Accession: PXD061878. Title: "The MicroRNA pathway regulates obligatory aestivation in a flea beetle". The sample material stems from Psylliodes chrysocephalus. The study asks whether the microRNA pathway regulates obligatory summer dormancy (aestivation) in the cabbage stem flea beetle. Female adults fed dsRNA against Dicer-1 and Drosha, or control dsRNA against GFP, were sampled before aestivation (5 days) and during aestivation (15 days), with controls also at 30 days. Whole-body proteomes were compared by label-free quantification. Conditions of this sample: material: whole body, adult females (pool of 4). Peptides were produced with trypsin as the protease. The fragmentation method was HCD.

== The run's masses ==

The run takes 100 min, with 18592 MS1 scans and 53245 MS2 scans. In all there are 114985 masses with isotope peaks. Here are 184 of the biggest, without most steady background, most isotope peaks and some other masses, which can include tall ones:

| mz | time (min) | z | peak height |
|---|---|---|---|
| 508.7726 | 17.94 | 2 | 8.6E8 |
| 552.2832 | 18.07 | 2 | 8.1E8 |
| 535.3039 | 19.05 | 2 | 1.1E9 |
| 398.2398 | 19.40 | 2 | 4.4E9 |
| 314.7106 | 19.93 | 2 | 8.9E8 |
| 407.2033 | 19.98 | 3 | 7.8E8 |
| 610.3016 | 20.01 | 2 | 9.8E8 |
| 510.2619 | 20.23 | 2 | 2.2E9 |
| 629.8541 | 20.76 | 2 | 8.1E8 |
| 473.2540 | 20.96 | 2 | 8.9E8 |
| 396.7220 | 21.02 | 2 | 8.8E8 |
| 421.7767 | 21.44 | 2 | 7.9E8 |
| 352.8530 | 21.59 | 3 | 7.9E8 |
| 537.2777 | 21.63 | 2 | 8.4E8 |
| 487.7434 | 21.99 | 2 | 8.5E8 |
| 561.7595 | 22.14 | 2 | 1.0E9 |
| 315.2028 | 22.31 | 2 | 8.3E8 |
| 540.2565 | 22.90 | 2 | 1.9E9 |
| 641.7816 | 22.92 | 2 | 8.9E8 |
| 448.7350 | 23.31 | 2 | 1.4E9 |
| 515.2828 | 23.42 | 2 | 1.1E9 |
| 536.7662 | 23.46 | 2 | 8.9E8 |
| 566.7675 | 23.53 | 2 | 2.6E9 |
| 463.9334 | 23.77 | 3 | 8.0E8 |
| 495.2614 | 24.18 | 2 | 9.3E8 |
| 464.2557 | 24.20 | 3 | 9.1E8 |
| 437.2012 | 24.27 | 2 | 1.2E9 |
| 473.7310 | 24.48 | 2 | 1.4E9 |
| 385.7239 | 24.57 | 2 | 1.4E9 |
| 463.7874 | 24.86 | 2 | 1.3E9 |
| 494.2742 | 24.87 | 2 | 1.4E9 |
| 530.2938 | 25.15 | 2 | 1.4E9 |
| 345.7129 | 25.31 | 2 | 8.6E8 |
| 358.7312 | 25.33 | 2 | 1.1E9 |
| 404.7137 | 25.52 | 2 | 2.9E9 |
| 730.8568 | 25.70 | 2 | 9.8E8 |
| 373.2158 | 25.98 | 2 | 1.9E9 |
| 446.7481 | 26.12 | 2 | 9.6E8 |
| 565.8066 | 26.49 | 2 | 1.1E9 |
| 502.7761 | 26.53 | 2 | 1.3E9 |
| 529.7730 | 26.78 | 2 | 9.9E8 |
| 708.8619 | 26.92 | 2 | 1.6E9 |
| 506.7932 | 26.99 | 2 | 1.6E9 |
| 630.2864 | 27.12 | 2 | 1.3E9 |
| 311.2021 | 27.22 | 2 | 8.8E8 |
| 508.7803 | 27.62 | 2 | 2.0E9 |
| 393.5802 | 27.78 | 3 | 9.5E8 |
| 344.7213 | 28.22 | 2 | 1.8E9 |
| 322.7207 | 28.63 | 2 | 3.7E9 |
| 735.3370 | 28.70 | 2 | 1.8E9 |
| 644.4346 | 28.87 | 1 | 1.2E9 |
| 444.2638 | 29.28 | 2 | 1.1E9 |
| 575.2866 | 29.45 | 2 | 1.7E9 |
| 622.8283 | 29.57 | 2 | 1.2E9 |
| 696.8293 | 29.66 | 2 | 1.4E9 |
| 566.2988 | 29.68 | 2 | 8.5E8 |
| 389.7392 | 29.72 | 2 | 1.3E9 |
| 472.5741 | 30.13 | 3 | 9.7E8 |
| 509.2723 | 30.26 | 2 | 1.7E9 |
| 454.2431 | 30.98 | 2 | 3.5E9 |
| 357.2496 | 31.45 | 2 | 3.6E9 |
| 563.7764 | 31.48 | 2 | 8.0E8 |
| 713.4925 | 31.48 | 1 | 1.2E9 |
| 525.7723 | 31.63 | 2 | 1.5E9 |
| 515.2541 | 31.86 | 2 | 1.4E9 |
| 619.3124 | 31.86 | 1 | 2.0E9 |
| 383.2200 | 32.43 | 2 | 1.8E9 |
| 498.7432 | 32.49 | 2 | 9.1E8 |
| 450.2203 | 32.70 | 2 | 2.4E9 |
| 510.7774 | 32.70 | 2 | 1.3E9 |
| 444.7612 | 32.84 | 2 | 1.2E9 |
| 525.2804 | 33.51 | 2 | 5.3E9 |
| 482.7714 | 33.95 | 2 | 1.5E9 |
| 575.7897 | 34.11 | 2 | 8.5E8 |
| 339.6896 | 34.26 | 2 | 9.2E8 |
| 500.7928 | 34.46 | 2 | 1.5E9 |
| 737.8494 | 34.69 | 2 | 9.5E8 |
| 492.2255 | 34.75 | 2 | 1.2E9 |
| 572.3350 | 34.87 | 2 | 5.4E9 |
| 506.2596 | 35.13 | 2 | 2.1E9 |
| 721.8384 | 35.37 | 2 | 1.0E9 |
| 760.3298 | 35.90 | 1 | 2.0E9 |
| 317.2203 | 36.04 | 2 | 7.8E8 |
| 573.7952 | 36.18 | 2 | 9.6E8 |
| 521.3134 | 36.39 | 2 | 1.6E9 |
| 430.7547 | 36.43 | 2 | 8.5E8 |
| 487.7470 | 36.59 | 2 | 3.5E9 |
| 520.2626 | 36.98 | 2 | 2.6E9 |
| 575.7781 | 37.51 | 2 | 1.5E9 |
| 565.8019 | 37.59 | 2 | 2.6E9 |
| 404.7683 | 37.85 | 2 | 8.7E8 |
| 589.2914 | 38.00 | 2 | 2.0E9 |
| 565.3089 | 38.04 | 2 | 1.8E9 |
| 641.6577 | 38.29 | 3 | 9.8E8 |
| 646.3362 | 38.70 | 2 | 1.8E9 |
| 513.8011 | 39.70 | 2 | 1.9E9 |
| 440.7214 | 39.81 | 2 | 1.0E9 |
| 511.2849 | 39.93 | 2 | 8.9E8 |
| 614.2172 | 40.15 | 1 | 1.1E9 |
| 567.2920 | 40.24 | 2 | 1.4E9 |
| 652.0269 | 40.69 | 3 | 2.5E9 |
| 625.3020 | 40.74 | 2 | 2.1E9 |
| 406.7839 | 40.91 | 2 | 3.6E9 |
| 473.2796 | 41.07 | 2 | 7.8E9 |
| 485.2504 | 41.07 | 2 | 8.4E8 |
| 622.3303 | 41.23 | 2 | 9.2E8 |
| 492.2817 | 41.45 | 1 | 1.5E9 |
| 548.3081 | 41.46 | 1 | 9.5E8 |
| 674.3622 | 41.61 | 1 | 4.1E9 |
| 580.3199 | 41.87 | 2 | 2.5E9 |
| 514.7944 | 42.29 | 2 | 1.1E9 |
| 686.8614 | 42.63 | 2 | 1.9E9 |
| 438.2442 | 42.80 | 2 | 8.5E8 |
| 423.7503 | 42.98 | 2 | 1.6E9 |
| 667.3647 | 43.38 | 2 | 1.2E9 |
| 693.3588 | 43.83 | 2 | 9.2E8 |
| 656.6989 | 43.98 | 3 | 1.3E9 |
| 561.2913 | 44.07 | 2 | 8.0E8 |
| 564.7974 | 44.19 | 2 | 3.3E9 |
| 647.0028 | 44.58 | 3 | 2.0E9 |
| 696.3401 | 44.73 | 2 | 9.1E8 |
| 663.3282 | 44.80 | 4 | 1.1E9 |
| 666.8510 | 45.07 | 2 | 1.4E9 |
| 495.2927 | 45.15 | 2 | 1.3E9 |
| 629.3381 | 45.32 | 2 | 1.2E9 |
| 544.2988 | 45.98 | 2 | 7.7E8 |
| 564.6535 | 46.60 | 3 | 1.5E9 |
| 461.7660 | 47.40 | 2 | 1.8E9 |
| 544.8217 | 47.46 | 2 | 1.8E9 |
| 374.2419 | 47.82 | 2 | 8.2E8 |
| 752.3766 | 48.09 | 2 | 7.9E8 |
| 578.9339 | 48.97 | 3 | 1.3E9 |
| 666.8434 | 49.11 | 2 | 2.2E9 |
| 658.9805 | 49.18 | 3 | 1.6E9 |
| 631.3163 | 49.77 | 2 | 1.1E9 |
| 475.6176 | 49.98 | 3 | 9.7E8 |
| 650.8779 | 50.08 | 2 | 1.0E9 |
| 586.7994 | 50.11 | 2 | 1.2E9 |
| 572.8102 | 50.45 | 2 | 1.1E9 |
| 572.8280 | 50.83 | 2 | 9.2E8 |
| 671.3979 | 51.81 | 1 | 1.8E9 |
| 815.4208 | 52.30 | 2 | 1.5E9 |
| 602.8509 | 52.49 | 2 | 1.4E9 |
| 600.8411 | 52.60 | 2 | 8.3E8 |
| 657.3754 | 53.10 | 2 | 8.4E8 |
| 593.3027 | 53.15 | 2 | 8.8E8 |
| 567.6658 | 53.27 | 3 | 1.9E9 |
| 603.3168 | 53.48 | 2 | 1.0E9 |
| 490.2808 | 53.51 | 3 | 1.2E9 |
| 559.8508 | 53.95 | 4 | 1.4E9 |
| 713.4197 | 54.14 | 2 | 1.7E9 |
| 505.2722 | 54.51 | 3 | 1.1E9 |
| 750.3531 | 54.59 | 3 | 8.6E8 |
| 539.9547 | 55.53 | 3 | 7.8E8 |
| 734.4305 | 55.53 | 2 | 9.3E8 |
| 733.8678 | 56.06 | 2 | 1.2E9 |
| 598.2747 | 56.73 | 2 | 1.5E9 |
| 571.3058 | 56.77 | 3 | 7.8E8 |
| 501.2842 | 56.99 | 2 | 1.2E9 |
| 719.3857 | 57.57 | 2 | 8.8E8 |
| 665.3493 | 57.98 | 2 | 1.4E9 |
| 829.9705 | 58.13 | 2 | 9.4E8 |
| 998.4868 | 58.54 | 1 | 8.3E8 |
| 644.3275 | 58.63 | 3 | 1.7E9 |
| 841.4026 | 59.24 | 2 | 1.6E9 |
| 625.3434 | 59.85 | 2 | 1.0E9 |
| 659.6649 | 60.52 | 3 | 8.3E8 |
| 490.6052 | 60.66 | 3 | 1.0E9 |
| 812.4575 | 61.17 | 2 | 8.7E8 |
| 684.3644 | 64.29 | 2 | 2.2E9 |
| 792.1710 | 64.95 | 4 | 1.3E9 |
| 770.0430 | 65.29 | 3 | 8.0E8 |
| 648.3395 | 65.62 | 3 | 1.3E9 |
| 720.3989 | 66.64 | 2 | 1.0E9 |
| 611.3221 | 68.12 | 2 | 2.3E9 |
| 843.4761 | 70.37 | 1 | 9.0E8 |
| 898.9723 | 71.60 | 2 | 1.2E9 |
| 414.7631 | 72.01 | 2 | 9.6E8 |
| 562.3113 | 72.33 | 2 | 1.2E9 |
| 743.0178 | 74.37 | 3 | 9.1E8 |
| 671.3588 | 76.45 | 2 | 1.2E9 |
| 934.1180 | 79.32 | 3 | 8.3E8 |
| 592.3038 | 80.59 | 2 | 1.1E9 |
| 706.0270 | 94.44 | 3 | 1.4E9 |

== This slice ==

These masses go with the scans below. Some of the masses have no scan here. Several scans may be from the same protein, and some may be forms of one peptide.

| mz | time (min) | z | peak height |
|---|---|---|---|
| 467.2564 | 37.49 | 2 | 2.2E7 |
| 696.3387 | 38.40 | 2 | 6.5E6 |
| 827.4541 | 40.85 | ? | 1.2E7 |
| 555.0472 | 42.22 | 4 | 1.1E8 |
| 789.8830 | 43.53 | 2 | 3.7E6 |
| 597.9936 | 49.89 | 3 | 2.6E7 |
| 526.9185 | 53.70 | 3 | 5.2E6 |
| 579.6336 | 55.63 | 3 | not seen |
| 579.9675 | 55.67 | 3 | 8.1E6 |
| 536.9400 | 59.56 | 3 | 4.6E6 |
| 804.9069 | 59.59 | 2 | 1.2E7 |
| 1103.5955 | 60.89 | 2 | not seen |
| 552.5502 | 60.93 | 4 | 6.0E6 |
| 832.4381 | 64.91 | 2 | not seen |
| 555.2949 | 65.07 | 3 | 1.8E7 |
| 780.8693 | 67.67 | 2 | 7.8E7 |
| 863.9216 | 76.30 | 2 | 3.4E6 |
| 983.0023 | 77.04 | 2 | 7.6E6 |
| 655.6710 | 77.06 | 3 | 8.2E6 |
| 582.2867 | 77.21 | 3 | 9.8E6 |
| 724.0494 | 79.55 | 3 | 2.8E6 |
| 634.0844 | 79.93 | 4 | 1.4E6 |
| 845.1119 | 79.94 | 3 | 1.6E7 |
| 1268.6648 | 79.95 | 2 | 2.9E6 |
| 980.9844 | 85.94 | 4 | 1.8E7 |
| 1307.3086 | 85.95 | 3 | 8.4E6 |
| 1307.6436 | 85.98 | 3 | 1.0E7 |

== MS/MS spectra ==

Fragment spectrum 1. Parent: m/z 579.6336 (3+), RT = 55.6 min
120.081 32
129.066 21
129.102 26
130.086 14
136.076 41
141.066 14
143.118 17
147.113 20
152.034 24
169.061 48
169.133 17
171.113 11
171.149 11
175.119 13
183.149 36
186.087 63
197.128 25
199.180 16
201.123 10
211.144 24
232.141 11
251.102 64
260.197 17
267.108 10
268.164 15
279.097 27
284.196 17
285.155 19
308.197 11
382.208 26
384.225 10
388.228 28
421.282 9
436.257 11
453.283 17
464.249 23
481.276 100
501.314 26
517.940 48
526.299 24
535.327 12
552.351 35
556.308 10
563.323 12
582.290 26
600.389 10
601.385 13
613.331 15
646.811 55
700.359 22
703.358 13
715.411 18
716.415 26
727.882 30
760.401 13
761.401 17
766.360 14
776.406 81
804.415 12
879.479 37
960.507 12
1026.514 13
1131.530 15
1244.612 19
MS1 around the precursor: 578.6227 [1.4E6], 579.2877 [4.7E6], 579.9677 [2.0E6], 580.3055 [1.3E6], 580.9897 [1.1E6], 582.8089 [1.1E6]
Rank 1: GQPPIIDDDFLHEIK (almost certain)
Source protein: Nuclear migration protein nudC (PSYICH_LOCUS6751, A0A9P0CSQ3)
Annotated peaks:
120.081: immonium F
129.102: y1-H2O+
130.086: y1-NH3+
147.113: y1+
169.061: b2-NH3+
186.087: b2+
260.197: y2+
308.197: int(PPI)
421.282: int(PPII)
436.257: int(QPPI)
517.940: y13+++
526.299: y4+
727.882: y12++
776.406: y13++
1131.530: y9+
1244.612: y10+
Likely co-fragmented peptide: GILLFGPPGTGK, charge 2, m/z 578.84; its peaks: b2+ 171.113, b3+ 284.196, y6+ 556.308, y7+ 613.331, y8+ 760.401

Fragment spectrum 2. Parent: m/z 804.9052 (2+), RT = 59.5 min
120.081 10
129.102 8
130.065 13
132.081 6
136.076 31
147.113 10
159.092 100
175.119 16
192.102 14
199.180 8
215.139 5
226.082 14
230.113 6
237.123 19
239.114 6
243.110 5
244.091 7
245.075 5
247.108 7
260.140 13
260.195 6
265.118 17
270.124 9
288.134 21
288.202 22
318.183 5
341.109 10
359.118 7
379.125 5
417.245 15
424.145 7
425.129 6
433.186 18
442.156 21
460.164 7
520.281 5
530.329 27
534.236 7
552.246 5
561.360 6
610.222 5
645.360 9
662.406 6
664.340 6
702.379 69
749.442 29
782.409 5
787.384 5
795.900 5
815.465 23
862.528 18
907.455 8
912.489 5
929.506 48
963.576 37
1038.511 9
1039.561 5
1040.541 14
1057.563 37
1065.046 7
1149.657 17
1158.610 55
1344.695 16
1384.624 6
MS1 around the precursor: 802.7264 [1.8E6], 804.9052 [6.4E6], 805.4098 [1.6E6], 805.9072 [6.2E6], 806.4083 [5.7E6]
Rank 1: YTWTQNLGDIELR (almost certain)
Source protein: Nuclear migration protein nudC (PSYICH_LOCUS6751, A0A9P0CSQ3)
Annotated peaks:
136.076: immonium Y
159.092: immonium W
175.119: y1+
230.113: int(TQ)
237.123: a2+
243.110: int(QN)
247.108: b2-H2O+
260.140: int(TW-CO)
265.118: b2+
270.124: int(TW-H2O)
288.134: int(TW)
288.202: y2+
417.245: y3+
433.186: b3-H2O+
520.281: y9-H2O++
530.329: y4+
534.236: b4-H2O+
552.246: b4+
645.360: y5+
664.340: y11-NH3++
702.379: y6+
795.900: p-H2O++
815.465: y7+
912.489: y8-NH3+
929.506: y8+
1039.561: y9-H2O+
1040.541: y9-NH3+
1057.563: y9+
1158.610: y10+
1344.695: y11+

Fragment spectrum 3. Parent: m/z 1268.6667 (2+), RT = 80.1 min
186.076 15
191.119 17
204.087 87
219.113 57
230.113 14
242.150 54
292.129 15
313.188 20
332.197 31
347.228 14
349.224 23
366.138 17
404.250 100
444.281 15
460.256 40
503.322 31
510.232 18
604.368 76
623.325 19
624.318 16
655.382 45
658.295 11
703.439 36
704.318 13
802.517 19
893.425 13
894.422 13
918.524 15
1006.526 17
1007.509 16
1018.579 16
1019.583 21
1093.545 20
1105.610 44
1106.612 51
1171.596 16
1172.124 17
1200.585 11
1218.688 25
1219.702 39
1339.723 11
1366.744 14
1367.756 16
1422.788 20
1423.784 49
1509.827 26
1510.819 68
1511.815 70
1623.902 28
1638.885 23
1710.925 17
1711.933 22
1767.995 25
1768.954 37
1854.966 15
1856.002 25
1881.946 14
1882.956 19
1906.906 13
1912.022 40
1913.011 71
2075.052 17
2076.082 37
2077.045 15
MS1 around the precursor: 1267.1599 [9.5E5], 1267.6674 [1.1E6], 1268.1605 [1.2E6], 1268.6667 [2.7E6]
Rank 1: FAIQYGSGSLSGFLSTDVVTVGSLK with an M+3 precursor (almost certain)
Source protein: Peptidase A1 domain-containing protein (PSYICH_LOCUS2317, A0A9P0CCU8)
Annotated peaks:
191.119: a2+
219.113: b2+
292.129: int(SGF)
313.188: int(AIQ)
332.197: b3+
347.228: y3+
404.250: y4+
460.256: b4+
503.322: y5+
604.368: y6+
623.325: b5+
703.439: y7+
893.425: b9-H2O+
894.422: b9-H2O+ isotope
1018.579: y10+
1019.583: y10+ isotope
1093.545: b11-H2O+
1105.610: y11+
1106.612: y11+ isotope
1218.688: y12+
1422.788: y14+
1423.784: y14+ isotope
1509.827: y15+
1510.819: y15+ isotope
1511.815: y15+ 2nd isotope

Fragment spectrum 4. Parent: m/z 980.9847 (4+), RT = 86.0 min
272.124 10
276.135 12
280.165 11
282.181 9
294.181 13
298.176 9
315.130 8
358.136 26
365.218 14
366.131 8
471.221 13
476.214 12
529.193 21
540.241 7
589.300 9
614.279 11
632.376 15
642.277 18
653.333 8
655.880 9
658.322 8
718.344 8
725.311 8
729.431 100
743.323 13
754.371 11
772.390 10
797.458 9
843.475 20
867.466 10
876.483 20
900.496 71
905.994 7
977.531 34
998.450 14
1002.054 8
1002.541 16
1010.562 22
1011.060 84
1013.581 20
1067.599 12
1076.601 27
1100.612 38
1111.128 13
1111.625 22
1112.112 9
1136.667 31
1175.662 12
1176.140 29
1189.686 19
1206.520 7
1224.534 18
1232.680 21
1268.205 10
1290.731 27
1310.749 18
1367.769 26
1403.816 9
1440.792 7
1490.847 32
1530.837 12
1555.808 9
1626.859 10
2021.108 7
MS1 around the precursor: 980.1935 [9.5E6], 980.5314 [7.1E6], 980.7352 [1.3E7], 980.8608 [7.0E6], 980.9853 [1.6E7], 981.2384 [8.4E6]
Rank 1: YSYDITGPTPEPLSNYLDAQYYGPISIGNPPQLFK with an M+2 precursor (highly likely)
Source protein: Peptidase A1 domain-containing protein (PSYICH_LOCUS2317, A0A9P0CCU8)
Annotated peaks:
280.165: int(PLS-H2O)
294.181: y2+
298.176: int(PLS)
315.130: int(DAQ)
365.218: y6++
366.131: int(SYD)
529.193: b4+
614.279: a5+
632.376: y5+
642.277: b5+
655.880: y12++
725.311: b6-H2O+
729.431: y6+
743.323: b6+
843.475: y7+
900.496: y8+
998.450: b9+
1013.581: y9+
1100.612: y10+
1224.534: b11+
1310.749: y12+
1367.769: y13+
1530.837: y14+

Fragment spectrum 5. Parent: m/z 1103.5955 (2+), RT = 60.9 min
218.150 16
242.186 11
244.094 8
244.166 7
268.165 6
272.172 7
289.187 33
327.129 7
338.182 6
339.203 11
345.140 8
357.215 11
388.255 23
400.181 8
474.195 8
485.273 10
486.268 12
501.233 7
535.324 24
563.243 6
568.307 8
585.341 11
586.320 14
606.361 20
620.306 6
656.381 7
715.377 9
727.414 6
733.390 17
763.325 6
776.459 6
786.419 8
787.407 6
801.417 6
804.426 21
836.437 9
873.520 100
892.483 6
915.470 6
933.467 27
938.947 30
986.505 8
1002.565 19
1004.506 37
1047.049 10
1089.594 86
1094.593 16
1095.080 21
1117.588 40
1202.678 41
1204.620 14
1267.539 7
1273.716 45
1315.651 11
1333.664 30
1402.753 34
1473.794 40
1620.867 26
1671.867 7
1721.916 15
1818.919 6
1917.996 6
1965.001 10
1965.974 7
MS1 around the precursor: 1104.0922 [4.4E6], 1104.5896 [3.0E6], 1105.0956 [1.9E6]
Rank 1: IKDQTFAEAISEPGLAFVAAK (almost certain)
Source protein: Peptidase A1 domain-containing protein (PSYICH_LOCUS2317, A0A9P0CCU8)
Annotated peaks:
218.150: y2+
242.186: b2+
244.094: int(DQ)
268.165: int(PGL)
289.187: y3+
327.129: int(DQT-H2O)
339.203: b3-H2O+
345.140: int(DQT)
357.215: b3+
388.255: y4+
485.273: b4+
486.268: int(PGLAF)
535.324: y5+
568.307: b5-H2O+
585.341: int(PGLAFV)
586.320: b5+
606.361: y6+
715.377: b6-H2O+
733.390: b6+
786.419: b7-H2O+
804.426: b7+
836.437: b16++
873.520: y9+
933.467: b8+
1002.565: y10+
1004.506: b9+
1047.049: y20++
1089.594: y11+
1094.593: p-H2O++
1095.080: p-NH3++
1117.588: b10+
1202.678: y12+
1204.620: b11+
1273.716: y13+
1315.651: b12-H2O+
1333.664: b12+
1402.753: y14+
1473.794: y15+
1620.867: y16+
1671.867: b16+
1721.916: y17+
1818.919: b17+
1917.996: b18+
1965.001: y19+

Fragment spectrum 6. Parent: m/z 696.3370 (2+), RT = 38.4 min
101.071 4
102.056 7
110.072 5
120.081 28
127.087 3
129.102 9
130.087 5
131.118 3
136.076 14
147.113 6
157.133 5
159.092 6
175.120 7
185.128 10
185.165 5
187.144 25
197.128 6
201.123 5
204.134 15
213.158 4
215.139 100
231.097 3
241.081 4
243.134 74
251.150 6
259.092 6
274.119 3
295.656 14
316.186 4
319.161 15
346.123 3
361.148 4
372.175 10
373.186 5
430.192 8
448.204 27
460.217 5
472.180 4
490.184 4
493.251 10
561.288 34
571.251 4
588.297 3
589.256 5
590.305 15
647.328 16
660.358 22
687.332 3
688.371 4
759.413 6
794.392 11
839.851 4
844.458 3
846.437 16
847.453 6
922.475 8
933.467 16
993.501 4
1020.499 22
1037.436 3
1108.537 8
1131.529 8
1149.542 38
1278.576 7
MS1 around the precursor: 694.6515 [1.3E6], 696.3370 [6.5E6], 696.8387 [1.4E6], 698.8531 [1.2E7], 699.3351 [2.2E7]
Rank 1: LEESSWVIEDGK (almost certain)
Source protein: Nuclear migration protein nudC (PSYICH_LOCUS6751, A0A9P0CSQ3)
Annotated peaks:
102.056: immonium E
129.102: y1-H2O+
130.087: y1-NH3+
147.113: y1+
159.092: immonium W
185.165: int(VI-CO)
204.134: y2+
213.158: int(VI)
215.139: a2+
231.097: int(EE-CO)
241.081: int(EE-H2O)
243.134: b2+
259.092: int(EE)
274.119: int(SW)
319.161: y3+
346.123: int(EES)
361.148: int(SSW)
372.175: b3+
373.186: int(SWV)
430.192: y4-H2O+
448.204: y4+
460.217: int(SSWV)
561.288: y5+
660.358: y6+
687.332: p-H2O++
846.437: y7+
933.467: y8+
1020.499: y9+
1131.529: y10-H2O+
1149.542: y10+
1278.576: y11+

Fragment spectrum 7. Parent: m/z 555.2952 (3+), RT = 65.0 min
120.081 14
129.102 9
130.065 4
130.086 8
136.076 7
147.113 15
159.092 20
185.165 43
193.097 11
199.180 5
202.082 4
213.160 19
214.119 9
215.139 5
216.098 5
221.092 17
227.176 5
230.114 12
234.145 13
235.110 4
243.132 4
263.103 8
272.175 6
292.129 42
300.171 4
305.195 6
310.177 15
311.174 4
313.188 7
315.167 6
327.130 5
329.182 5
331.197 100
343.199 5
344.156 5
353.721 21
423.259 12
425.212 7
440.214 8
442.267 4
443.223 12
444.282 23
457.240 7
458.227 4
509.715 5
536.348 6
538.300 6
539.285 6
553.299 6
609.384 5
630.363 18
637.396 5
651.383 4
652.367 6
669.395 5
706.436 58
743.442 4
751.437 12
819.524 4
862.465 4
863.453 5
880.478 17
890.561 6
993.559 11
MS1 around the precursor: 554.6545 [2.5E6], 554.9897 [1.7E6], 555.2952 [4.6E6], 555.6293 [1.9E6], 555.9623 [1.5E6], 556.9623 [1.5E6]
Rank 1: VIFDTGSSNLWIPSK (almost certain)
Source protein: Peptidase A1 domain-containing protein (PSYICH_LOCUS2317, A0A9P0CCU8)
Annotated peaks:
120.081: immonium F
129.102: y1-H2O+
130.086: y1-NH3+
147.113: y1+
159.092: immonium W
185.165: a2+
213.160: b2+
234.145: y2+
313.188: y3-H2O+
315.167: int(SNL)
331.197: y3+
444.282: y4+
457.240: b4-H2O+
630.363: y5+
743.442: y6+

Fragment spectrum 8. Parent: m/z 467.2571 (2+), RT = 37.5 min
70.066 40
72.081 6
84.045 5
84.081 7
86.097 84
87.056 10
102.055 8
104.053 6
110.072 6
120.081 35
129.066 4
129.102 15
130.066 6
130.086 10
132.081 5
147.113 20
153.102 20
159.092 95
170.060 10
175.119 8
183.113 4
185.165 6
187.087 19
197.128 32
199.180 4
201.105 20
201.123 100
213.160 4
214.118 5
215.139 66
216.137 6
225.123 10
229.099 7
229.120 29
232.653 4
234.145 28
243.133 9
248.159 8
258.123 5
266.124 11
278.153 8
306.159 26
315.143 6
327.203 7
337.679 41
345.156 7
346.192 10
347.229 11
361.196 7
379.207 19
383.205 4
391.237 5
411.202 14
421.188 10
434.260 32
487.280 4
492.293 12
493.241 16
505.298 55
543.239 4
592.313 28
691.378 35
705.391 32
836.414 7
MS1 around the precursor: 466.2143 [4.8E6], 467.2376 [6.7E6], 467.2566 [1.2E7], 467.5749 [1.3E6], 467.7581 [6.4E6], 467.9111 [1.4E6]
Rank 1: DLIVNMTK (highly likely)
Source protein: Nuclear migration protein nudC (PSYICH_LOCUS6751, A0A9P0CSQ3)
Annotated peaks:
72.081: immonium V
84.081: immonium K-NH3
86.097: immonium L/I
87.056: immonium N
104.053: immonium M
129.102: y1-H2O+
130.086: y1-NH3+
147.113: y1+
201.123: a2+
229.120: b2+
248.159: y2+
327.203: int(IVN)
345.156: int(VNM)
361.196: y3-H2O+
379.207: y3+
493.241: y4+
592.313: y5+
705.391: y6+
Likely co-fragmented peptide: ELWASLSK, charge 2, m/z 467.26; its peaks: y2+ 234.145, b2+ 243.133, y3+ 347.229, y4+ 434.260, y5+ 505.298, y6+ 691.378

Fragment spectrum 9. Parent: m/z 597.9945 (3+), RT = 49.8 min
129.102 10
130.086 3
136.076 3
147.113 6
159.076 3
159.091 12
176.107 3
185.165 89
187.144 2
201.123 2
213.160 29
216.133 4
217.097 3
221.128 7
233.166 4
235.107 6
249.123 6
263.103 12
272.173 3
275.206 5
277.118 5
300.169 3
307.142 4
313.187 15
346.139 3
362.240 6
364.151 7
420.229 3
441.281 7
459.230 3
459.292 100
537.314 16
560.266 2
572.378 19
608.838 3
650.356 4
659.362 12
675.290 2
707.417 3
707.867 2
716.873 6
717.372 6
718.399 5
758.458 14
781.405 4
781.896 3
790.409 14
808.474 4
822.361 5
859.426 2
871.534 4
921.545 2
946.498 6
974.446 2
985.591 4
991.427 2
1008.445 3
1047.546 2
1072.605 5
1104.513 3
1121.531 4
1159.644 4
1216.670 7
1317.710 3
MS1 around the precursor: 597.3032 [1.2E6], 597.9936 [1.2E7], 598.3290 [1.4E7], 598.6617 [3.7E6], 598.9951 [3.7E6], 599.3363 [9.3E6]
Relative to scan 7, this peptide measures about 128.10 Da heavier. Shared peaks include that scan's b2+ and y1+. Shifted by that mass: that scan's y2+ to 362.240 (y3+ here), y3+ to 459.292 (y4+ here), y4+ to 572.378 (y5+ here), y5+ to 758.458 (y6+ here), y6+ to 871.534 (y7+ here).
Rank 1: VIFDTGSSNLWIPSKK (almost certain)
Source protein: Peptidase A1 domain-containing protein (PSYICH_LOCUS2317, A0A9P0CCU8)
Annotated peaks:
129.102: y1-H2O+
130.086: y1-NH3+
147.113: y1+
159.076: int(TG)
159.091: immonium W
185.165: a2+
213.160: b2+
216.133: int(SK)
235.107: int(FD-CO)
263.103: int(FD)
272.173: int(LW-CO)
275.206: y2+
300.169: int(LW)
313.187: int(PSK)
346.139: int(GSSN)
362.240: y3+
364.151: int(FDT)
441.281: y4-H2O+
459.292: y4+
572.378: y5+
608.838: y11++
650.356: y12-H2O++
659.362: y12++
707.867: y13-H2O++
716.873: y13++
717.372: y13++ isotope
758.458: y6+
781.405: y14-H2O++
781.896: y14-NH3++
790.409: y14++
871.534: y7+
985.591: y8+
1072.605: y9+
1159.644: y10+
1216.670: y11+
1317.710: y12+

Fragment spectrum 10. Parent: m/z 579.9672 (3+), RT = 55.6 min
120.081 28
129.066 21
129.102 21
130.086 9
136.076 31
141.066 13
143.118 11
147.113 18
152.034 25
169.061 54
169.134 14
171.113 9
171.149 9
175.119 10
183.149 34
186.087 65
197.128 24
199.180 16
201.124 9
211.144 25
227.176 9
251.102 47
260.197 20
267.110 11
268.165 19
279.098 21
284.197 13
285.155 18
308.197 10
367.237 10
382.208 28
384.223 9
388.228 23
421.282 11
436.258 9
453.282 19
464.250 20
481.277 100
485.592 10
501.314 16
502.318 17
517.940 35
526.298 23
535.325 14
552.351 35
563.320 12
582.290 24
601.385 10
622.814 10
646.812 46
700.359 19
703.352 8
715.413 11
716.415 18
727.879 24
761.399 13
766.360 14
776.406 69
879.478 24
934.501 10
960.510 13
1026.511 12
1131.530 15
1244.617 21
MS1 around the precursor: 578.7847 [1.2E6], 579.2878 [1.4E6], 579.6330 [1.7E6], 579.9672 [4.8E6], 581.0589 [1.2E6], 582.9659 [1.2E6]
Rank 1: GQPPIIDDDFLHEIK with an M+1 precursor (almost certain)
Source protein: Nuclear migration protein nudC (PSYICH_LOCUS6751, A0A9P0CSQ3)
Annotated peaks:
120.081: immonium F
129.102: y1-H2O+
130.086: y1-NH3+
147.113: y1+
169.061: b2-NH3+
186.087: b2+
260.197: y2+
308.197: int(PPI)
421.282: int(PPII)
436.258: int(QPPI)
485.592: y12+++
517.940: y13+++
526.298: y4+
622.814: y10++
727.879: y12++
776.406: y13++
1131.530: y9+
1244.617: y10+

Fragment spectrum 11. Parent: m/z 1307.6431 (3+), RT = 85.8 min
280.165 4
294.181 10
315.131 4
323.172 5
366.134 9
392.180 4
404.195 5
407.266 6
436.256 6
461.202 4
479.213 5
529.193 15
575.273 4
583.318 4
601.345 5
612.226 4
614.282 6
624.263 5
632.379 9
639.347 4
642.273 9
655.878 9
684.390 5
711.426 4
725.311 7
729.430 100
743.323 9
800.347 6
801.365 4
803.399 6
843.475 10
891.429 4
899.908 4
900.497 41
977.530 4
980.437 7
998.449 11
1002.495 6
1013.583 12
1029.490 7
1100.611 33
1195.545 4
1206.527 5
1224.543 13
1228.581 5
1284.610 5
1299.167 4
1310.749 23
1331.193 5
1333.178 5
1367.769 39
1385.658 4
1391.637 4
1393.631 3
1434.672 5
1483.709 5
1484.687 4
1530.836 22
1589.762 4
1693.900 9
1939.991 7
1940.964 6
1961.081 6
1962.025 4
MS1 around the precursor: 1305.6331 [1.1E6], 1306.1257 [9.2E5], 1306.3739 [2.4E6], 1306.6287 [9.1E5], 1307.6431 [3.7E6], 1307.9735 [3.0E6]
Rank 1: YSYDITGPTPEPLSNYLDAQYYGPISIGNPPQLFK with an M+2 precursor (highly likely); or YSYDITGPTPEPLSN(deam)YLDAQYYGPISIGNPPQLFK with an M+1 precursor (less likely)
A deamidated peptide is hard to tell from a heavier isotope of the unmodified one.
Source protein: Peptidase A1 domain-containing protein (PSYICH_LOCUS2317, A0A9P0CCU8)
Annotated peaks, assuming the first:
294.181: y2+
315.131: int(DAQ)
323.172: int(PPQ)
392.180: int(YDI)
407.266: y3+
436.256: int(PPQL)
479.213: int(SYDI)
529.193: b4+
614.282: a5+
624.263: b5-H2O+
632.379: y5+
642.273: b5+
655.878: y12++
684.390: y13++
725.311: b6-H2O+
729.430: y6+
743.323: b6+
800.347: b7+
843.475: y7+
900.497: y8+
980.437: b9-H2O+
998.449: b9+
1013.583: y9+
1100.611: y10+
1206.527: b11-H2O+
1224.543: b11+
1310.749: y12+
1367.769: y13+
1434.672: b13+
1530.836: y14+
1693.900: y15+

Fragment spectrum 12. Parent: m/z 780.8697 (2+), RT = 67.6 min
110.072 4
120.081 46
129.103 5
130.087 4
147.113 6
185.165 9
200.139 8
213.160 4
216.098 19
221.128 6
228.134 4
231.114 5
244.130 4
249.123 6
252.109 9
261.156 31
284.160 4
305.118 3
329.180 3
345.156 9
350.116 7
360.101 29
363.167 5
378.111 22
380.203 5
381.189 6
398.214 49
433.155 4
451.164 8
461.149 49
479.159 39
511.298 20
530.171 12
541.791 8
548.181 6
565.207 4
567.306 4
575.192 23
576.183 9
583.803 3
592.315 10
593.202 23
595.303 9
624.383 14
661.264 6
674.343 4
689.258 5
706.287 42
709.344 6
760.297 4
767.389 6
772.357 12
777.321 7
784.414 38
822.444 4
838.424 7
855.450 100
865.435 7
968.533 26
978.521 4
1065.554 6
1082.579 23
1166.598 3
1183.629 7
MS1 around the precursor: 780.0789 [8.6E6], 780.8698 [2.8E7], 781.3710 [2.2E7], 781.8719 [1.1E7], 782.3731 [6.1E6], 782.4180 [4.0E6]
Rank 1: C(pyrocam)SFTNIAC(cam)LLHNK (more likely than not)
Source protein: Peptidase A1 domain-containing protein (PSYICH_LOCUS2317, A0A9P0CCU8), if the peptide is right
Annotated peaks:
110.072: immonium H
120.081: immonium F
129.103: y1-H2O+
130.087: y1-NH3+
147.113: y1+
200.139: int(NI-CO)
216.098: int(TN)
221.128: int(FT-CO)
228.134: int(NI)
231.114: int(FT-H2O)
244.130: y2-NH3+
249.123: int(FT)
252.109: int(HN)
261.156: y2+
329.180: int(TNI)
345.156: int(IAC(cam))
350.116: a3+
360.101: b3-H2O+
363.167: int(FTN)
378.111: b3+
380.203: y3-H2O+
381.189: y3-NH3+
398.214: y3+
451.164: a4+
461.149: b4-H2O+
479.159: b4+
511.298: y4+
541.791: y9++
565.207: a5+
575.192: b5-H2O+
583.803: y10-NH3++
592.315: y10++
593.202: b5+
624.383: y5+
689.258: b6-NH3+
706.287: b6+
760.297: b7-NH3+
767.389: y6-NH3+
772.357: p-NH3++
777.321: b7+
784.414: y6+
838.424: y7-NH3+
855.450: y7+
968.533: y8+
1065.554: y9-NH3+
1082.579: y9+
1166.598: y10-NH3+
1183.629: y10+

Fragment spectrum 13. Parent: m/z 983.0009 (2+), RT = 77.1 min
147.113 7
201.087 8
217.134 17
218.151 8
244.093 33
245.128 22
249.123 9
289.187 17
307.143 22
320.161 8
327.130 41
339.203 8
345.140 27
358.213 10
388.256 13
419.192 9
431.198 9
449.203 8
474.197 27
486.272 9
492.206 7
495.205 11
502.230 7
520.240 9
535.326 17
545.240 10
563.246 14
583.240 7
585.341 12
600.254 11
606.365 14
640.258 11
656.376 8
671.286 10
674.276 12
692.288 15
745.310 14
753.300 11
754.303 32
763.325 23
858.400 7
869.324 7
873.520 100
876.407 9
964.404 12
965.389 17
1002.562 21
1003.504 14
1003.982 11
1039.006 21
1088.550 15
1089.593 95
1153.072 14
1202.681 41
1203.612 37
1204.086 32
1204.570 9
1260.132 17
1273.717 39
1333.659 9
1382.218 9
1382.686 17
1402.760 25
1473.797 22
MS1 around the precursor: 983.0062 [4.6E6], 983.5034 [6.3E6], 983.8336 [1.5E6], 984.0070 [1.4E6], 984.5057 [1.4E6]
Against scan 5, the neutral mass is about 241.19 Da lighter. The peaks in common include that scan's y6+, y9+, y10+, y11+, y12+, y13+, y14+ and y15+. Moved by the same mass: scan 5's b5+ to 345.140 (b3+ here), b6+ to 492.206 (b4+ here), b7+ to 563.246 (b5+ here), b8+ to 692.288 (b6+ here), b9+ to 763.325 (b7+ here).
Rank 1: DQTFAEAISEPGLAFVAAK (almost certain)
Source protein: Peptidase A1 domain-containing protein (PSYICH_LOCUS2317, A0A9P0CCU8)
Annotated peaks:
147.113: y1+
201.087: int(AE)
218.151: y2+
244.093: b2+
249.123: int(TF)
289.187: y3+
320.161: int(TFA)
327.130: b3-H2O+
339.203: int(PGLA)
345.140: b3+
388.256: y4+
419.192: int(FAEA)
449.203: int(TFAE)
474.197: b4-H2O+
486.272: int(PGLAF)
492.206: b4+
535.326: y5+
545.240: b5-H2O+
563.246: b5+
585.341: int(PGLAFV)
606.365: y6+
674.276: b6-H2O+
692.288: b6+
745.310: b7-H2O+
763.325: b7+
858.400: b8-H2O+
873.520: y9+
876.407: b8+
1002.562: y10+
1089.593: y11+
1202.681: y12+
1273.717: y13+
1402.760: y14+
1473.797: y15+

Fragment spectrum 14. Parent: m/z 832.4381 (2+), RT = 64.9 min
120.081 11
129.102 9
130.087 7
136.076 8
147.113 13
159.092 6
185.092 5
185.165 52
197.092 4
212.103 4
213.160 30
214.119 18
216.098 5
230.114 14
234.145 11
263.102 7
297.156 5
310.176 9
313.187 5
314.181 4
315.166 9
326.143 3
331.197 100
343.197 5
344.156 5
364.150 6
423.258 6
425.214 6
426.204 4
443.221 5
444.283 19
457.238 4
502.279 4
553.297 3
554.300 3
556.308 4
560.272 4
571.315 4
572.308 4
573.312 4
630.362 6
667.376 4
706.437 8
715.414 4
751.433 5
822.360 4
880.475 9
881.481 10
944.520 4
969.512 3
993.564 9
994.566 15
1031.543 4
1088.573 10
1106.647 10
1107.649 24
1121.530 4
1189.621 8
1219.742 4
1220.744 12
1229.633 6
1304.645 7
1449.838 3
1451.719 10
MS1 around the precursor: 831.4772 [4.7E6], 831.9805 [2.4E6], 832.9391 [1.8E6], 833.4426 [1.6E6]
The same neutral mass as scan 7, at another charge and at about the same time. Shared peaks include scan 7's b2+, y1+, y2+, y3+, y4+ and y5+.
Rank 1: VIFDTGSSNLWIPSK (almost certain)
Source protein: Peptidase A1 domain-containing protein (PSYICH_LOCUS2317, A0A9P0CCU8)
Annotated peaks:
120.081: immonium F
129.102: y1-H2O+
130.087: y1-NH3+
147.113: y1+
159.092: immonium W
185.092: int(PS)
185.165: a2+
213.160: b2+
234.145: y2+
263.102: int(FD)
313.187: y3-H2O+
331.197: y3+
364.150: int(FDT)
444.283: y4+
630.362: y5+
944.520: y8+
1031.543: y9+
1088.573: y10+
1189.621: y11+
1304.645: y12+
1451.719: y13+
Likely co-fragmented peptide: VNTQILLENTLLYK, charge 2, m/z 831.48; its peaks: b2+ 214.119, y2+ 310.176, b3+ 315.166, y3+ 423.258, b4+ 443.221, b5+ 556.308, y6+ 751.433, y7+ 880.475, y8+ 993.564, y9+ 1106.647

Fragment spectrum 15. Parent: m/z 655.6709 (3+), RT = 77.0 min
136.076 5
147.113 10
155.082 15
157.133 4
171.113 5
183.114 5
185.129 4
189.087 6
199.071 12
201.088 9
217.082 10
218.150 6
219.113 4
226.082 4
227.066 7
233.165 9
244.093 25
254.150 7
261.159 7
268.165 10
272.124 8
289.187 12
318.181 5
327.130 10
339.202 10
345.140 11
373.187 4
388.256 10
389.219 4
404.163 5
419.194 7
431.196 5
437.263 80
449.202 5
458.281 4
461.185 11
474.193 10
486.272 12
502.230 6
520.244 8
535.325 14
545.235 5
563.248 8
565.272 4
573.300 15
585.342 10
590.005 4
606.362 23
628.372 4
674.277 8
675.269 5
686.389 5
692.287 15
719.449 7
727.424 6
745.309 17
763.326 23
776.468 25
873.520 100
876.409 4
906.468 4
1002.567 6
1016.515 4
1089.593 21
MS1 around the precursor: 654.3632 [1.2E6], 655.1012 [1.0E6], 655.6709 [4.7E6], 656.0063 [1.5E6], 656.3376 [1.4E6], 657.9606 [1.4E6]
The same neutral mass as scan 13, at another charge and at about the same time. Recurring here: scan 13's y2+, y3+, y4+, y5+, y6+, y9+, y10+ and y11+.
Rank 1: DQTFAEAISEPGLAFVAAK (almost certain)
Source protein: Peptidase A1 domain-containing protein (PSYICH_LOCUS2317, A0A9P0CCU8)
Annotated peaks:
147.113: y1+
155.082: int(PG)
157.133: int(AI-CO)
171.113: int(GL)
185.129: int(AI)
189.087: int(SE-CO)
199.071: int(SE-H2O)
201.088: int(AE)
217.082: int(SE)
218.150: y2+
219.113: int(FA)
226.082: b2-H2O+
227.066: b2-NH3+
244.093: b2+
268.165: y5++
272.124: int(AEA)
289.187: y3+
318.181: int(AFV)
327.130: b3-H2O+
339.202: int(PGLA)
345.140: b3+
388.256: y4+
389.219: int(GLAF)
419.194: int(FAEA)
437.263: y9++
449.202: int(TFAE)
474.193: b4-H2O+
486.272: int(PGLAF)
535.325: y5+
545.235: b5-H2O+
563.248: b5+
585.342: int(PGLAFV)
606.362: y6+
674.277: b6-H2O+
675.269: b6-NH3+
692.287: b6+
719.449: y7+
745.309: b7-H2O+
763.326: b7+
776.468: y8+
873.520: y9+
876.409: b8+
1002.567: y10+
1089.593: y11+

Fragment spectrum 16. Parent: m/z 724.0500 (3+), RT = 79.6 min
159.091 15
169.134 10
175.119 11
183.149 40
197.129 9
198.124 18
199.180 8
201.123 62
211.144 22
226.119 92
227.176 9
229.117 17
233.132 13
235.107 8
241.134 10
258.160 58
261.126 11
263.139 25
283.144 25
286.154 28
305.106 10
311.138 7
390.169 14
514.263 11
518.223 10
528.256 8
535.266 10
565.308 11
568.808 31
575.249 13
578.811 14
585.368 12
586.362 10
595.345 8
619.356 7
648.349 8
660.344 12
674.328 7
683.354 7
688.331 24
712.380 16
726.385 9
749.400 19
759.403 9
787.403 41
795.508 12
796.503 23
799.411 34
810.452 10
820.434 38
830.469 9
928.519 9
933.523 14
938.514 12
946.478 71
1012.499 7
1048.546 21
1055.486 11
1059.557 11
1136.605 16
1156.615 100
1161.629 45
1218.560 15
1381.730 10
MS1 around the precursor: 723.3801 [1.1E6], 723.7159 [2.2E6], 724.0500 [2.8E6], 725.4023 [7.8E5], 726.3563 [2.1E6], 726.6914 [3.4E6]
Rank 1: M(ox)IEQGLVPQPIFSFYLNR with an M+2 precursor (almost certain)
Source protein: Peptidase A1 domain-containing protein (PSYICH_LOCUS2317, A0A9P0CCU8)
Annotated peaks:
175.119: y1+
197.129: b2-CH4SO+
233.132: a2+
261.126: b2+
390.169: b3+
518.223: b4+
565.308: y4+
575.249: b5+
578.811: y9++
688.331: b6+
712.380: y5+
759.403: a7+
787.403: b7+
799.411: y6+
946.478: y7+
1059.557: y8+
1156.615: y9+
1381.730: y11+

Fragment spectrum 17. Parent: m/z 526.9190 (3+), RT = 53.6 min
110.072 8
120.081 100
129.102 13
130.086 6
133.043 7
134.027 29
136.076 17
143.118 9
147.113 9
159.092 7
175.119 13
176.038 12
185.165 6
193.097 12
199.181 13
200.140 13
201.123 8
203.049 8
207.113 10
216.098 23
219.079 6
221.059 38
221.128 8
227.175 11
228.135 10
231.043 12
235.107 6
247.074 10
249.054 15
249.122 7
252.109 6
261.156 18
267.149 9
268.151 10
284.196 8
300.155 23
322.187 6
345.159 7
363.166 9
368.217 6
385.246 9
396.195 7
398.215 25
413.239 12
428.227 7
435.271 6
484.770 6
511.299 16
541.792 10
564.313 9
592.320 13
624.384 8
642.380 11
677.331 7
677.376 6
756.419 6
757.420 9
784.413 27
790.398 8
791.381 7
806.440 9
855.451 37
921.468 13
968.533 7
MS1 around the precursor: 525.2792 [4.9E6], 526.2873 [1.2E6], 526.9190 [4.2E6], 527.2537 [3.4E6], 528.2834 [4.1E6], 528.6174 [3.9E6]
Rank 1: C(cam)SFTNIAC(cam)LLHNK with an M+1 precursor (about even); or C(cam)SFTN(deam)IAC(cam)LLHNK (less likely)
A deamidated peptide is hard to tell from a heavier isotope of the unmodified one.
Source protein: Peptidase A1 domain-containing protein (PSYICH_LOCUS2317, A0A9P0CCU8)
Annotated peaks, assuming the first:
110.072: immonium H
120.081: immonium F
129.102: y1-H2O+
130.086: y1-NH3+
133.043: a1+
147.113: y1+
261.156: y2+
345.159: int(IAC(cam))
363.166: int(FTN)
398.215: y3+
428.227: y7++
484.770: y8++
511.299: y4+
541.792: y9++
592.320: y10++
624.384: y5+
784.413: y6+
855.451: y7+
968.533: y8+

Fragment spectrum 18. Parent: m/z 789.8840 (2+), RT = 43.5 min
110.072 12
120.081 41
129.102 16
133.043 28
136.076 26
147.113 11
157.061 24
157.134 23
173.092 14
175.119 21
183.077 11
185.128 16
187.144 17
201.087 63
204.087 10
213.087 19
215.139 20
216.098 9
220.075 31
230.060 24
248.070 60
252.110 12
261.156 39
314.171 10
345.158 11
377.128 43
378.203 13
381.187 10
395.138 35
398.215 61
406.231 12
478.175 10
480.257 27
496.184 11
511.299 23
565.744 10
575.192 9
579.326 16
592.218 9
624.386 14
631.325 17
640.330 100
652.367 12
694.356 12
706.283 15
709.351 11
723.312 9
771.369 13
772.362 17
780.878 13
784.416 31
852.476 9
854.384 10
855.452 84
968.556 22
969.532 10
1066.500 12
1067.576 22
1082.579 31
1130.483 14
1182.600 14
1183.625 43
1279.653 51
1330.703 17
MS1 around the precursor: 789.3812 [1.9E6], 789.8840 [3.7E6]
Rank 1: C(cam)SFTNIAC(cam)LLHNK with an M+1 precursor (almost certain)
Source protein: Peptidase A1 domain-containing protein (PSYICH_LOCUS2317, A0A9P0CCU8)
Annotated peaks:
110.072: immonium H
120.081: immonium F
129.102: y1-H2O+
133.043: a1+
147.113: y1+
157.134: int(IA-CO)
185.128: int(IA)
216.098: int(TN)
220.075: a2+
230.060: b2-H2O+
248.070: b2+
252.110: int(HN)
261.156: y2+
345.158: int(IAC(cam))
377.128: b3-H2O+
381.187: y3-NH3+
395.138: b3+
398.215: y3+
478.175: b4-H2O+
496.184: b4+
511.299: y4+
592.218: b5-H2O+
624.386: y5+
706.283: b6-NH3+
723.312: b6+
784.416: y6+
855.452: y7+
1082.579: y9+
1183.625: y10+
1330.703: y11+

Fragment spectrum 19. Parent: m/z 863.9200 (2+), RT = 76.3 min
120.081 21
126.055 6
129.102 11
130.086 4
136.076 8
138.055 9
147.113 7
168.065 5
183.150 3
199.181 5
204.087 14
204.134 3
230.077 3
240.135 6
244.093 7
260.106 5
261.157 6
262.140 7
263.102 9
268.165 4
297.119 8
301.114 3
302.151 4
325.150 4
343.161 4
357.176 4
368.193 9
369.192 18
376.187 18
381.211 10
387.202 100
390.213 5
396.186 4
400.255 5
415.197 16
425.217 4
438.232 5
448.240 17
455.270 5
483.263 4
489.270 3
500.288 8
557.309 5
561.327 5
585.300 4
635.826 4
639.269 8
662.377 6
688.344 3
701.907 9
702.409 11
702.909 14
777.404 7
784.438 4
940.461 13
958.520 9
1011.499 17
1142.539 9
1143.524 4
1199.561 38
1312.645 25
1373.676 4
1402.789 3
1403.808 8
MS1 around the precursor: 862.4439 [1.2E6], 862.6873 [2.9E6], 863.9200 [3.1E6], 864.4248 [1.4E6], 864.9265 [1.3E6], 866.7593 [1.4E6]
Rank 1: FD(-h2o)GILGMAYDTISVDK (about even)
Source protein: Peptidase A1 domain-containing protein (PSYICH_LOCUS2317, A0A9P0CCU8), if the peptide is right
Annotated peaks:
120.081: immonium F
129.102: y1-H2O+
130.086: y1-NH3+
136.076: immonium Y
147.113: y1+
260.106: int(GMA)
262.140: y2+
302.151: int(LGM)
381.211: int(D(-h2o)GIL)
387.202: a4+
415.197: b4+
448.240: y4+
557.309: a6+
561.327: y5+
585.300: b6+
662.377: y6+
777.404: y7+
940.461: y8+
1011.499: y9+
1142.539: y10+
1199.561: y11+
1312.645: y12+

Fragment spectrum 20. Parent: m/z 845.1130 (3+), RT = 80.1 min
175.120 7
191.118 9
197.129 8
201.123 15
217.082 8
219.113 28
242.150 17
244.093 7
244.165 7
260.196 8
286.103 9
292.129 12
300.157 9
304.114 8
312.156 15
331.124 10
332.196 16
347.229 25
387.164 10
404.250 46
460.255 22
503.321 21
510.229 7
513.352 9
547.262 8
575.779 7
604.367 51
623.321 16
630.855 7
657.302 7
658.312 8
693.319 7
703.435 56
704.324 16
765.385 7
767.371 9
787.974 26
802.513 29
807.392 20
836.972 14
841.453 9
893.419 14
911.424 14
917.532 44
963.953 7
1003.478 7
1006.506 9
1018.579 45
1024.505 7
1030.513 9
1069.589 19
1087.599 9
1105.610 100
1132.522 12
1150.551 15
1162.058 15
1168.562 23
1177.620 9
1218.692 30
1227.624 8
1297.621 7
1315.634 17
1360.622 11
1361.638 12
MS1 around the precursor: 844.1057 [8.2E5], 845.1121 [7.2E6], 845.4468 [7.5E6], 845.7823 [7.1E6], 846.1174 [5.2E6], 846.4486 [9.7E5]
Rank 1: FAIQYGSGSLSGFLSTDVVTVGSLK (almost certain)
Source protein: Peptidase A1 domain-containing protein (PSYICH_LOCUS2317, A0A9P0CCU8)
Annotated peaks:
191.118: a2+
201.123: int(SL)
217.082: int(TD)
219.113: b2+
242.150: int(IQ)
260.196: y2+
286.103: int(STD-H2O)
292.129: int(QY)
304.114: int(STD)
332.196: b3+
347.229: y3+
404.250: y4+
460.255: b4+
503.321: y5+
604.367: y6+
623.321: b5+
703.435: y7+
767.371: b7+
802.513: y8+
893.419: b9-H2O+
911.424: b9+
917.532: y9+
1006.506: b10-H2O+
1018.579: y10+
1024.505: b10+
1087.599: y11-H2O+
1105.610: y11+
1150.551: b12-H2O+
1168.562: b12+
1218.692: y12+
1297.621: b13-H2O+
1315.634: b13+

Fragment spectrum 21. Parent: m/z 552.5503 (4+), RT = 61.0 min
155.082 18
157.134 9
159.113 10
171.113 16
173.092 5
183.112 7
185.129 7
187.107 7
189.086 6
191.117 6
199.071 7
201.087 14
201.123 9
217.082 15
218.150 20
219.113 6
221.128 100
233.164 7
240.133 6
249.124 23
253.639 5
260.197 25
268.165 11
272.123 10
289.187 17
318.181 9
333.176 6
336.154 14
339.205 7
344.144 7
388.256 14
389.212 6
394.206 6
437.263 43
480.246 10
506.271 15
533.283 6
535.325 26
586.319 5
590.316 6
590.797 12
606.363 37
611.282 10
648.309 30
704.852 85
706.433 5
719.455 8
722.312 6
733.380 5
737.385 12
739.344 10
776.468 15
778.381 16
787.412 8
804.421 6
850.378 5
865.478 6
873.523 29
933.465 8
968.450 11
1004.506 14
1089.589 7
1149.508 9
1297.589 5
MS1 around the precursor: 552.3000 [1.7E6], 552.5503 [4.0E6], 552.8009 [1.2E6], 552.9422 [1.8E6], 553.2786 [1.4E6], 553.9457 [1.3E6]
Rank 1: IKDQTFAEAISEPGLAFVAAK with an M+1 precursor (almost certain)
Source protein: Peptidase A1 domain-containing protein (PSYICH_LOCUS2317, A0A9P0CCU8)
Annotated peaks:
201.123: y2-NH3+
218.150: y2+
268.165: y5++
272.123: int(AEA)
289.187: y3+
318.181: int(AFV)
339.205: b3-H2O+
388.256: y4+
394.206: b7-NH3++
437.263: y9++
535.325: y5+
586.319: b5+
606.363: y6+
719.455: y7+
733.380: b6+
776.468: y8+
804.421: b7+
873.523: y9+
933.465: b8+
1004.506: b9+
1089.589: y11+

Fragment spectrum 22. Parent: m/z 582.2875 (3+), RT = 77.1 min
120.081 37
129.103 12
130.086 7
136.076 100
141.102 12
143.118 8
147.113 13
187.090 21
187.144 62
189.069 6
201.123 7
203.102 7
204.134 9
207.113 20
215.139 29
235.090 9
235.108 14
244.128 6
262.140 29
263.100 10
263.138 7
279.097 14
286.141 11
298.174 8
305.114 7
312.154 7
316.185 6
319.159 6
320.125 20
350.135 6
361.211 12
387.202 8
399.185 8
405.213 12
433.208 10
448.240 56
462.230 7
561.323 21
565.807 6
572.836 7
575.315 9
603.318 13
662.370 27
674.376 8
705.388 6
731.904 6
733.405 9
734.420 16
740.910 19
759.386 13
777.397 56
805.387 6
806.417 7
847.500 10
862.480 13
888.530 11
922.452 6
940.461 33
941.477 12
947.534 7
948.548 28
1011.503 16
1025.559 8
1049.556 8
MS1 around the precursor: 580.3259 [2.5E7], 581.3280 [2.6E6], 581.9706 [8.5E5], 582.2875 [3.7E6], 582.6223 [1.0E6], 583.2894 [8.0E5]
Rank 1: FDGILGMAYDTISVDK (almost certain)
Source protein: Peptidase A1 domain-containing protein (PSYICH_LOCUS2317, A0A9P0CCU8)
Annotated peaks:
120.081: immonium F
129.103: y1-H2O+
130.086: y1-NH3+
136.076: immonium Y
147.113: y1+
187.144: int(TI-CO)
189.069: int(GM)
201.123: int(IS)
215.139: int(TI)
235.108: a2+
244.128: y2-H2O+
262.140: y2+
263.100: b2+
279.097: int(YD)
286.141: int(DGI)
320.125: b3+
350.135: int(AYD)
361.211: y3+
405.213: a4+
433.208: b4+
448.240: y4+
561.323: y5+
575.315: a6+
603.318: b6+
662.370: y6+
759.386: y7-H2O+
777.397: y7+
805.387: b8+
922.452: y8-H2O+
940.461: y8+
1011.503: y9+

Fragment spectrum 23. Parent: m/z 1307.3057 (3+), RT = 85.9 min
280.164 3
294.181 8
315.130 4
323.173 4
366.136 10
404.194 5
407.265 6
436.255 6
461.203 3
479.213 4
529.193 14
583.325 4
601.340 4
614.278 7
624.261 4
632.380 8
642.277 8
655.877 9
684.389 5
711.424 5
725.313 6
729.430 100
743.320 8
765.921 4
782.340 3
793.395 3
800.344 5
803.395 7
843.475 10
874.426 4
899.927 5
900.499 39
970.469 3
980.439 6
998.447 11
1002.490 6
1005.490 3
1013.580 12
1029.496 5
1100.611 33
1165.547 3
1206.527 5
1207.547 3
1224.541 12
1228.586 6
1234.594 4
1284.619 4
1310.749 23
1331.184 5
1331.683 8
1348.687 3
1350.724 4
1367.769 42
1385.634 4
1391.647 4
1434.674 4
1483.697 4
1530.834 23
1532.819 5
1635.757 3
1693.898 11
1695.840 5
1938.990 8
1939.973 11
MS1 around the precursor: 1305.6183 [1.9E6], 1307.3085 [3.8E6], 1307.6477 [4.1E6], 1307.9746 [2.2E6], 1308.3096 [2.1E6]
Rank 1: YSYDITGPTPEPLSNYLDAQ(deam)YYGPISIGNPPQLFK (about even); or YSYDITGPTPEPLSNYLDAQYYGPISIGNPPQLFK with an M+1 precursor (less likely); or YSYDITGPTPEPLSN(deam)YLDAQYYGPISIGNPPQLFK (less likely)
A deamidated peptide is hard to tell from a heavier isotope of the unmodified one.
Source protein: Peptidase A1 domain-containing protein (PSYICH_LOCUS2317, A0A9P0CCU8)
Annotated peaks, assuming the first:
294.181: y2+
323.173: int(PPQ)
407.265: y3+
436.255: int(PPQL)
479.213: int(SYDI)
529.193: b4+
583.325: int(PPQLF)
624.261: b5-H2O+
632.380: y5+
642.277: b5+
655.877: y12++
684.389: y13++
725.313: b6-H2O+
729.430: y6+
743.320: b6+
765.921: y14++
782.340: b7-H2O+
800.344: b7+
843.475: y7+
900.499: y8+
980.439: b9-H2O+
998.447: b9+
1013.580: y9+
1100.611: y10+
1206.527: b11-H2O+
1224.541: b11+
1310.749: y12+
1348.687: y24++
1367.769: y13+
1434.674: b13+
1530.834: y14+
1635.757: b15+
1693.898: y15+

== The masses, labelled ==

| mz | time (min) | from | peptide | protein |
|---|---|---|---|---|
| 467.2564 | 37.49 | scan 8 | DLIVNMTK | Nuclear migration protein nudC (A0A9P0CSQ3) |
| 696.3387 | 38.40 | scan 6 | LEESSWVIEDGK | Nuclear migration protein nudC (A0A9P0CSQ3) |
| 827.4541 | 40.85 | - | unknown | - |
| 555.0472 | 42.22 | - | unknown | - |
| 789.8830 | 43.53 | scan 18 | C(cam)SFTNIAC(cam)LLHNK with an M+1 precursor | Peptidase A1 domain-containing protein (A0A9P0CCU8) |
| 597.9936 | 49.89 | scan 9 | VIFDTGSSNLWIPSKK | Peptidase A1 domain-containing protein (A0A9P0CCU8) |
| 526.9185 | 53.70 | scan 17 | C(cam)SFTNIAC(cam)LLHNK with an M+1 precursor (uncertain) | Peptidase A1 domain-containing protein (A0A9P0CCU8) |
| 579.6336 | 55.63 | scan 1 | GQPPIIDDDFLHEIK | Nuclear migration protein nudC (A0A9P0CSQ3) |
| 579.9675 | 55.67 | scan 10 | GQPPIIDDDFLHEIK with an M+1 precursor | Nuclear migration protein nudC (A0A9P0CSQ3) |
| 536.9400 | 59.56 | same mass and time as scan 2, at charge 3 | YTWTQNLGDIELR | Nuclear migration protein nudC (A0A9P0CSQ3) |
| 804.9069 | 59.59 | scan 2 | YTWTQNLGDIELR | Nuclear migration protein nudC (A0A9P0CSQ3) |
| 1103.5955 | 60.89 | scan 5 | IKDQTFAEAISEPGLAFVAAK | Peptidase A1 domain-containing protein (A0A9P0CCU8) |
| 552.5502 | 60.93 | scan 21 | IKDQTFAEAISEPGLAFVAAK with an M+1 precursor | Peptidase A1 domain-containing protein (A0A9P0CCU8) |
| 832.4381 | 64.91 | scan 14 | VIFDTGSSNLWIPSK | Peptidase A1 domain-containing protein (A0A9P0CCU8) |
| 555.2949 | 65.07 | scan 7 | VIFDTGSSNLWIPSK | Peptidase A1 domain-containing protein (A0A9P0CCU8) |
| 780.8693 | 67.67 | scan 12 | C(pyrocam)SFTNIAC(cam)LLHNK (uncertain) | Peptidase A1 domain-containing protein (A0A9P0CCU8), if the peptide is right |
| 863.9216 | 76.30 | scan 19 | FD(-h2o)GILGMAYDTISVDK (only a guess) | Peptidase A1 domain-containing protein (A0A9P0CCU8), if the peptide is right |
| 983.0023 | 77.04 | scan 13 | DQTFAEAISEPGLAFVAAK | Peptidase A1 domain-containing protein (A0A9P0CCU8) |
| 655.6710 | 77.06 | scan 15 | DQTFAEAISEPGLAFVAAK | Peptidase A1 domain-containing protein (A0A9P0CCU8) |
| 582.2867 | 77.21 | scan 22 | FDGILGMAYDTISVDK | Peptidase A1 domain-containing protein (A0A9P0CCU8) |
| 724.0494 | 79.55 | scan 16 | M(ox)IEQGLVPQPIFSFYLNR with an M+2 precursor | Peptidase A1 domain-containing protein (A0A9P0CCU8) |
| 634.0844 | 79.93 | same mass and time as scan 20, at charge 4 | FAIQYGSGSLSGFLSTDVVTVGSLK | Peptidase A1 domain-containing protein (A0A9P0CCU8) |
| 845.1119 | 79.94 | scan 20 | FAIQYGSGSLSGFLSTDVVTVGSLK | Peptidase A1 domain-containing protein (A0A9P0CCU8) |
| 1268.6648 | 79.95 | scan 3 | FAIQYGSGSLSGFLSTDVVTVGSLK with an M+3 precursor | Peptidase A1 domain-containing protein (A0A9P0CCU8) |
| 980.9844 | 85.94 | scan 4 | YSYDITGPTPEPLSNYLDAQYYGPISIGNPPQLFK with an M+2 precursor | Peptidase A1 domain-containing protein (A0A9P0CCU8) |
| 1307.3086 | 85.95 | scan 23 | YSYDITGPTPEPLSNYLDAQ(deam)YYGPISIGNPPQLFK (uncertain) | Peptidase A1 domain-containing protein (A0A9P0CCU8) |
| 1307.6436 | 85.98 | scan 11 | YSYDITGPTPEPLSNYLDAQYYGPISIGNPPQLFK with an M+2 precursor | Peptidase A1 domain-containing protein (A0A9P0CCU8) |

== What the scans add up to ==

- Scans 1, 2, 6, 8 and 10: 4 peptides of Nuclear migration protein nudC (PSYICH_LOCUS6751, A0A9P0CSQ3). These scans cover residues 168-180, 193-200 and 209-235 of its 327 residues.
- Scans 3, 4, 5, 7, 9, 11, 13, 14, 15, 16, 17, 18, 20, 21, 22 and 23: 9 peptides of Peptidase A1 domain-containing protein (PSYICH_LOCUS2317, A0A9P0CCU8). These scans cover residues 46-109, 125-186 and 194-211 of its 385 residues. Scans 12 and 19 may belong here too.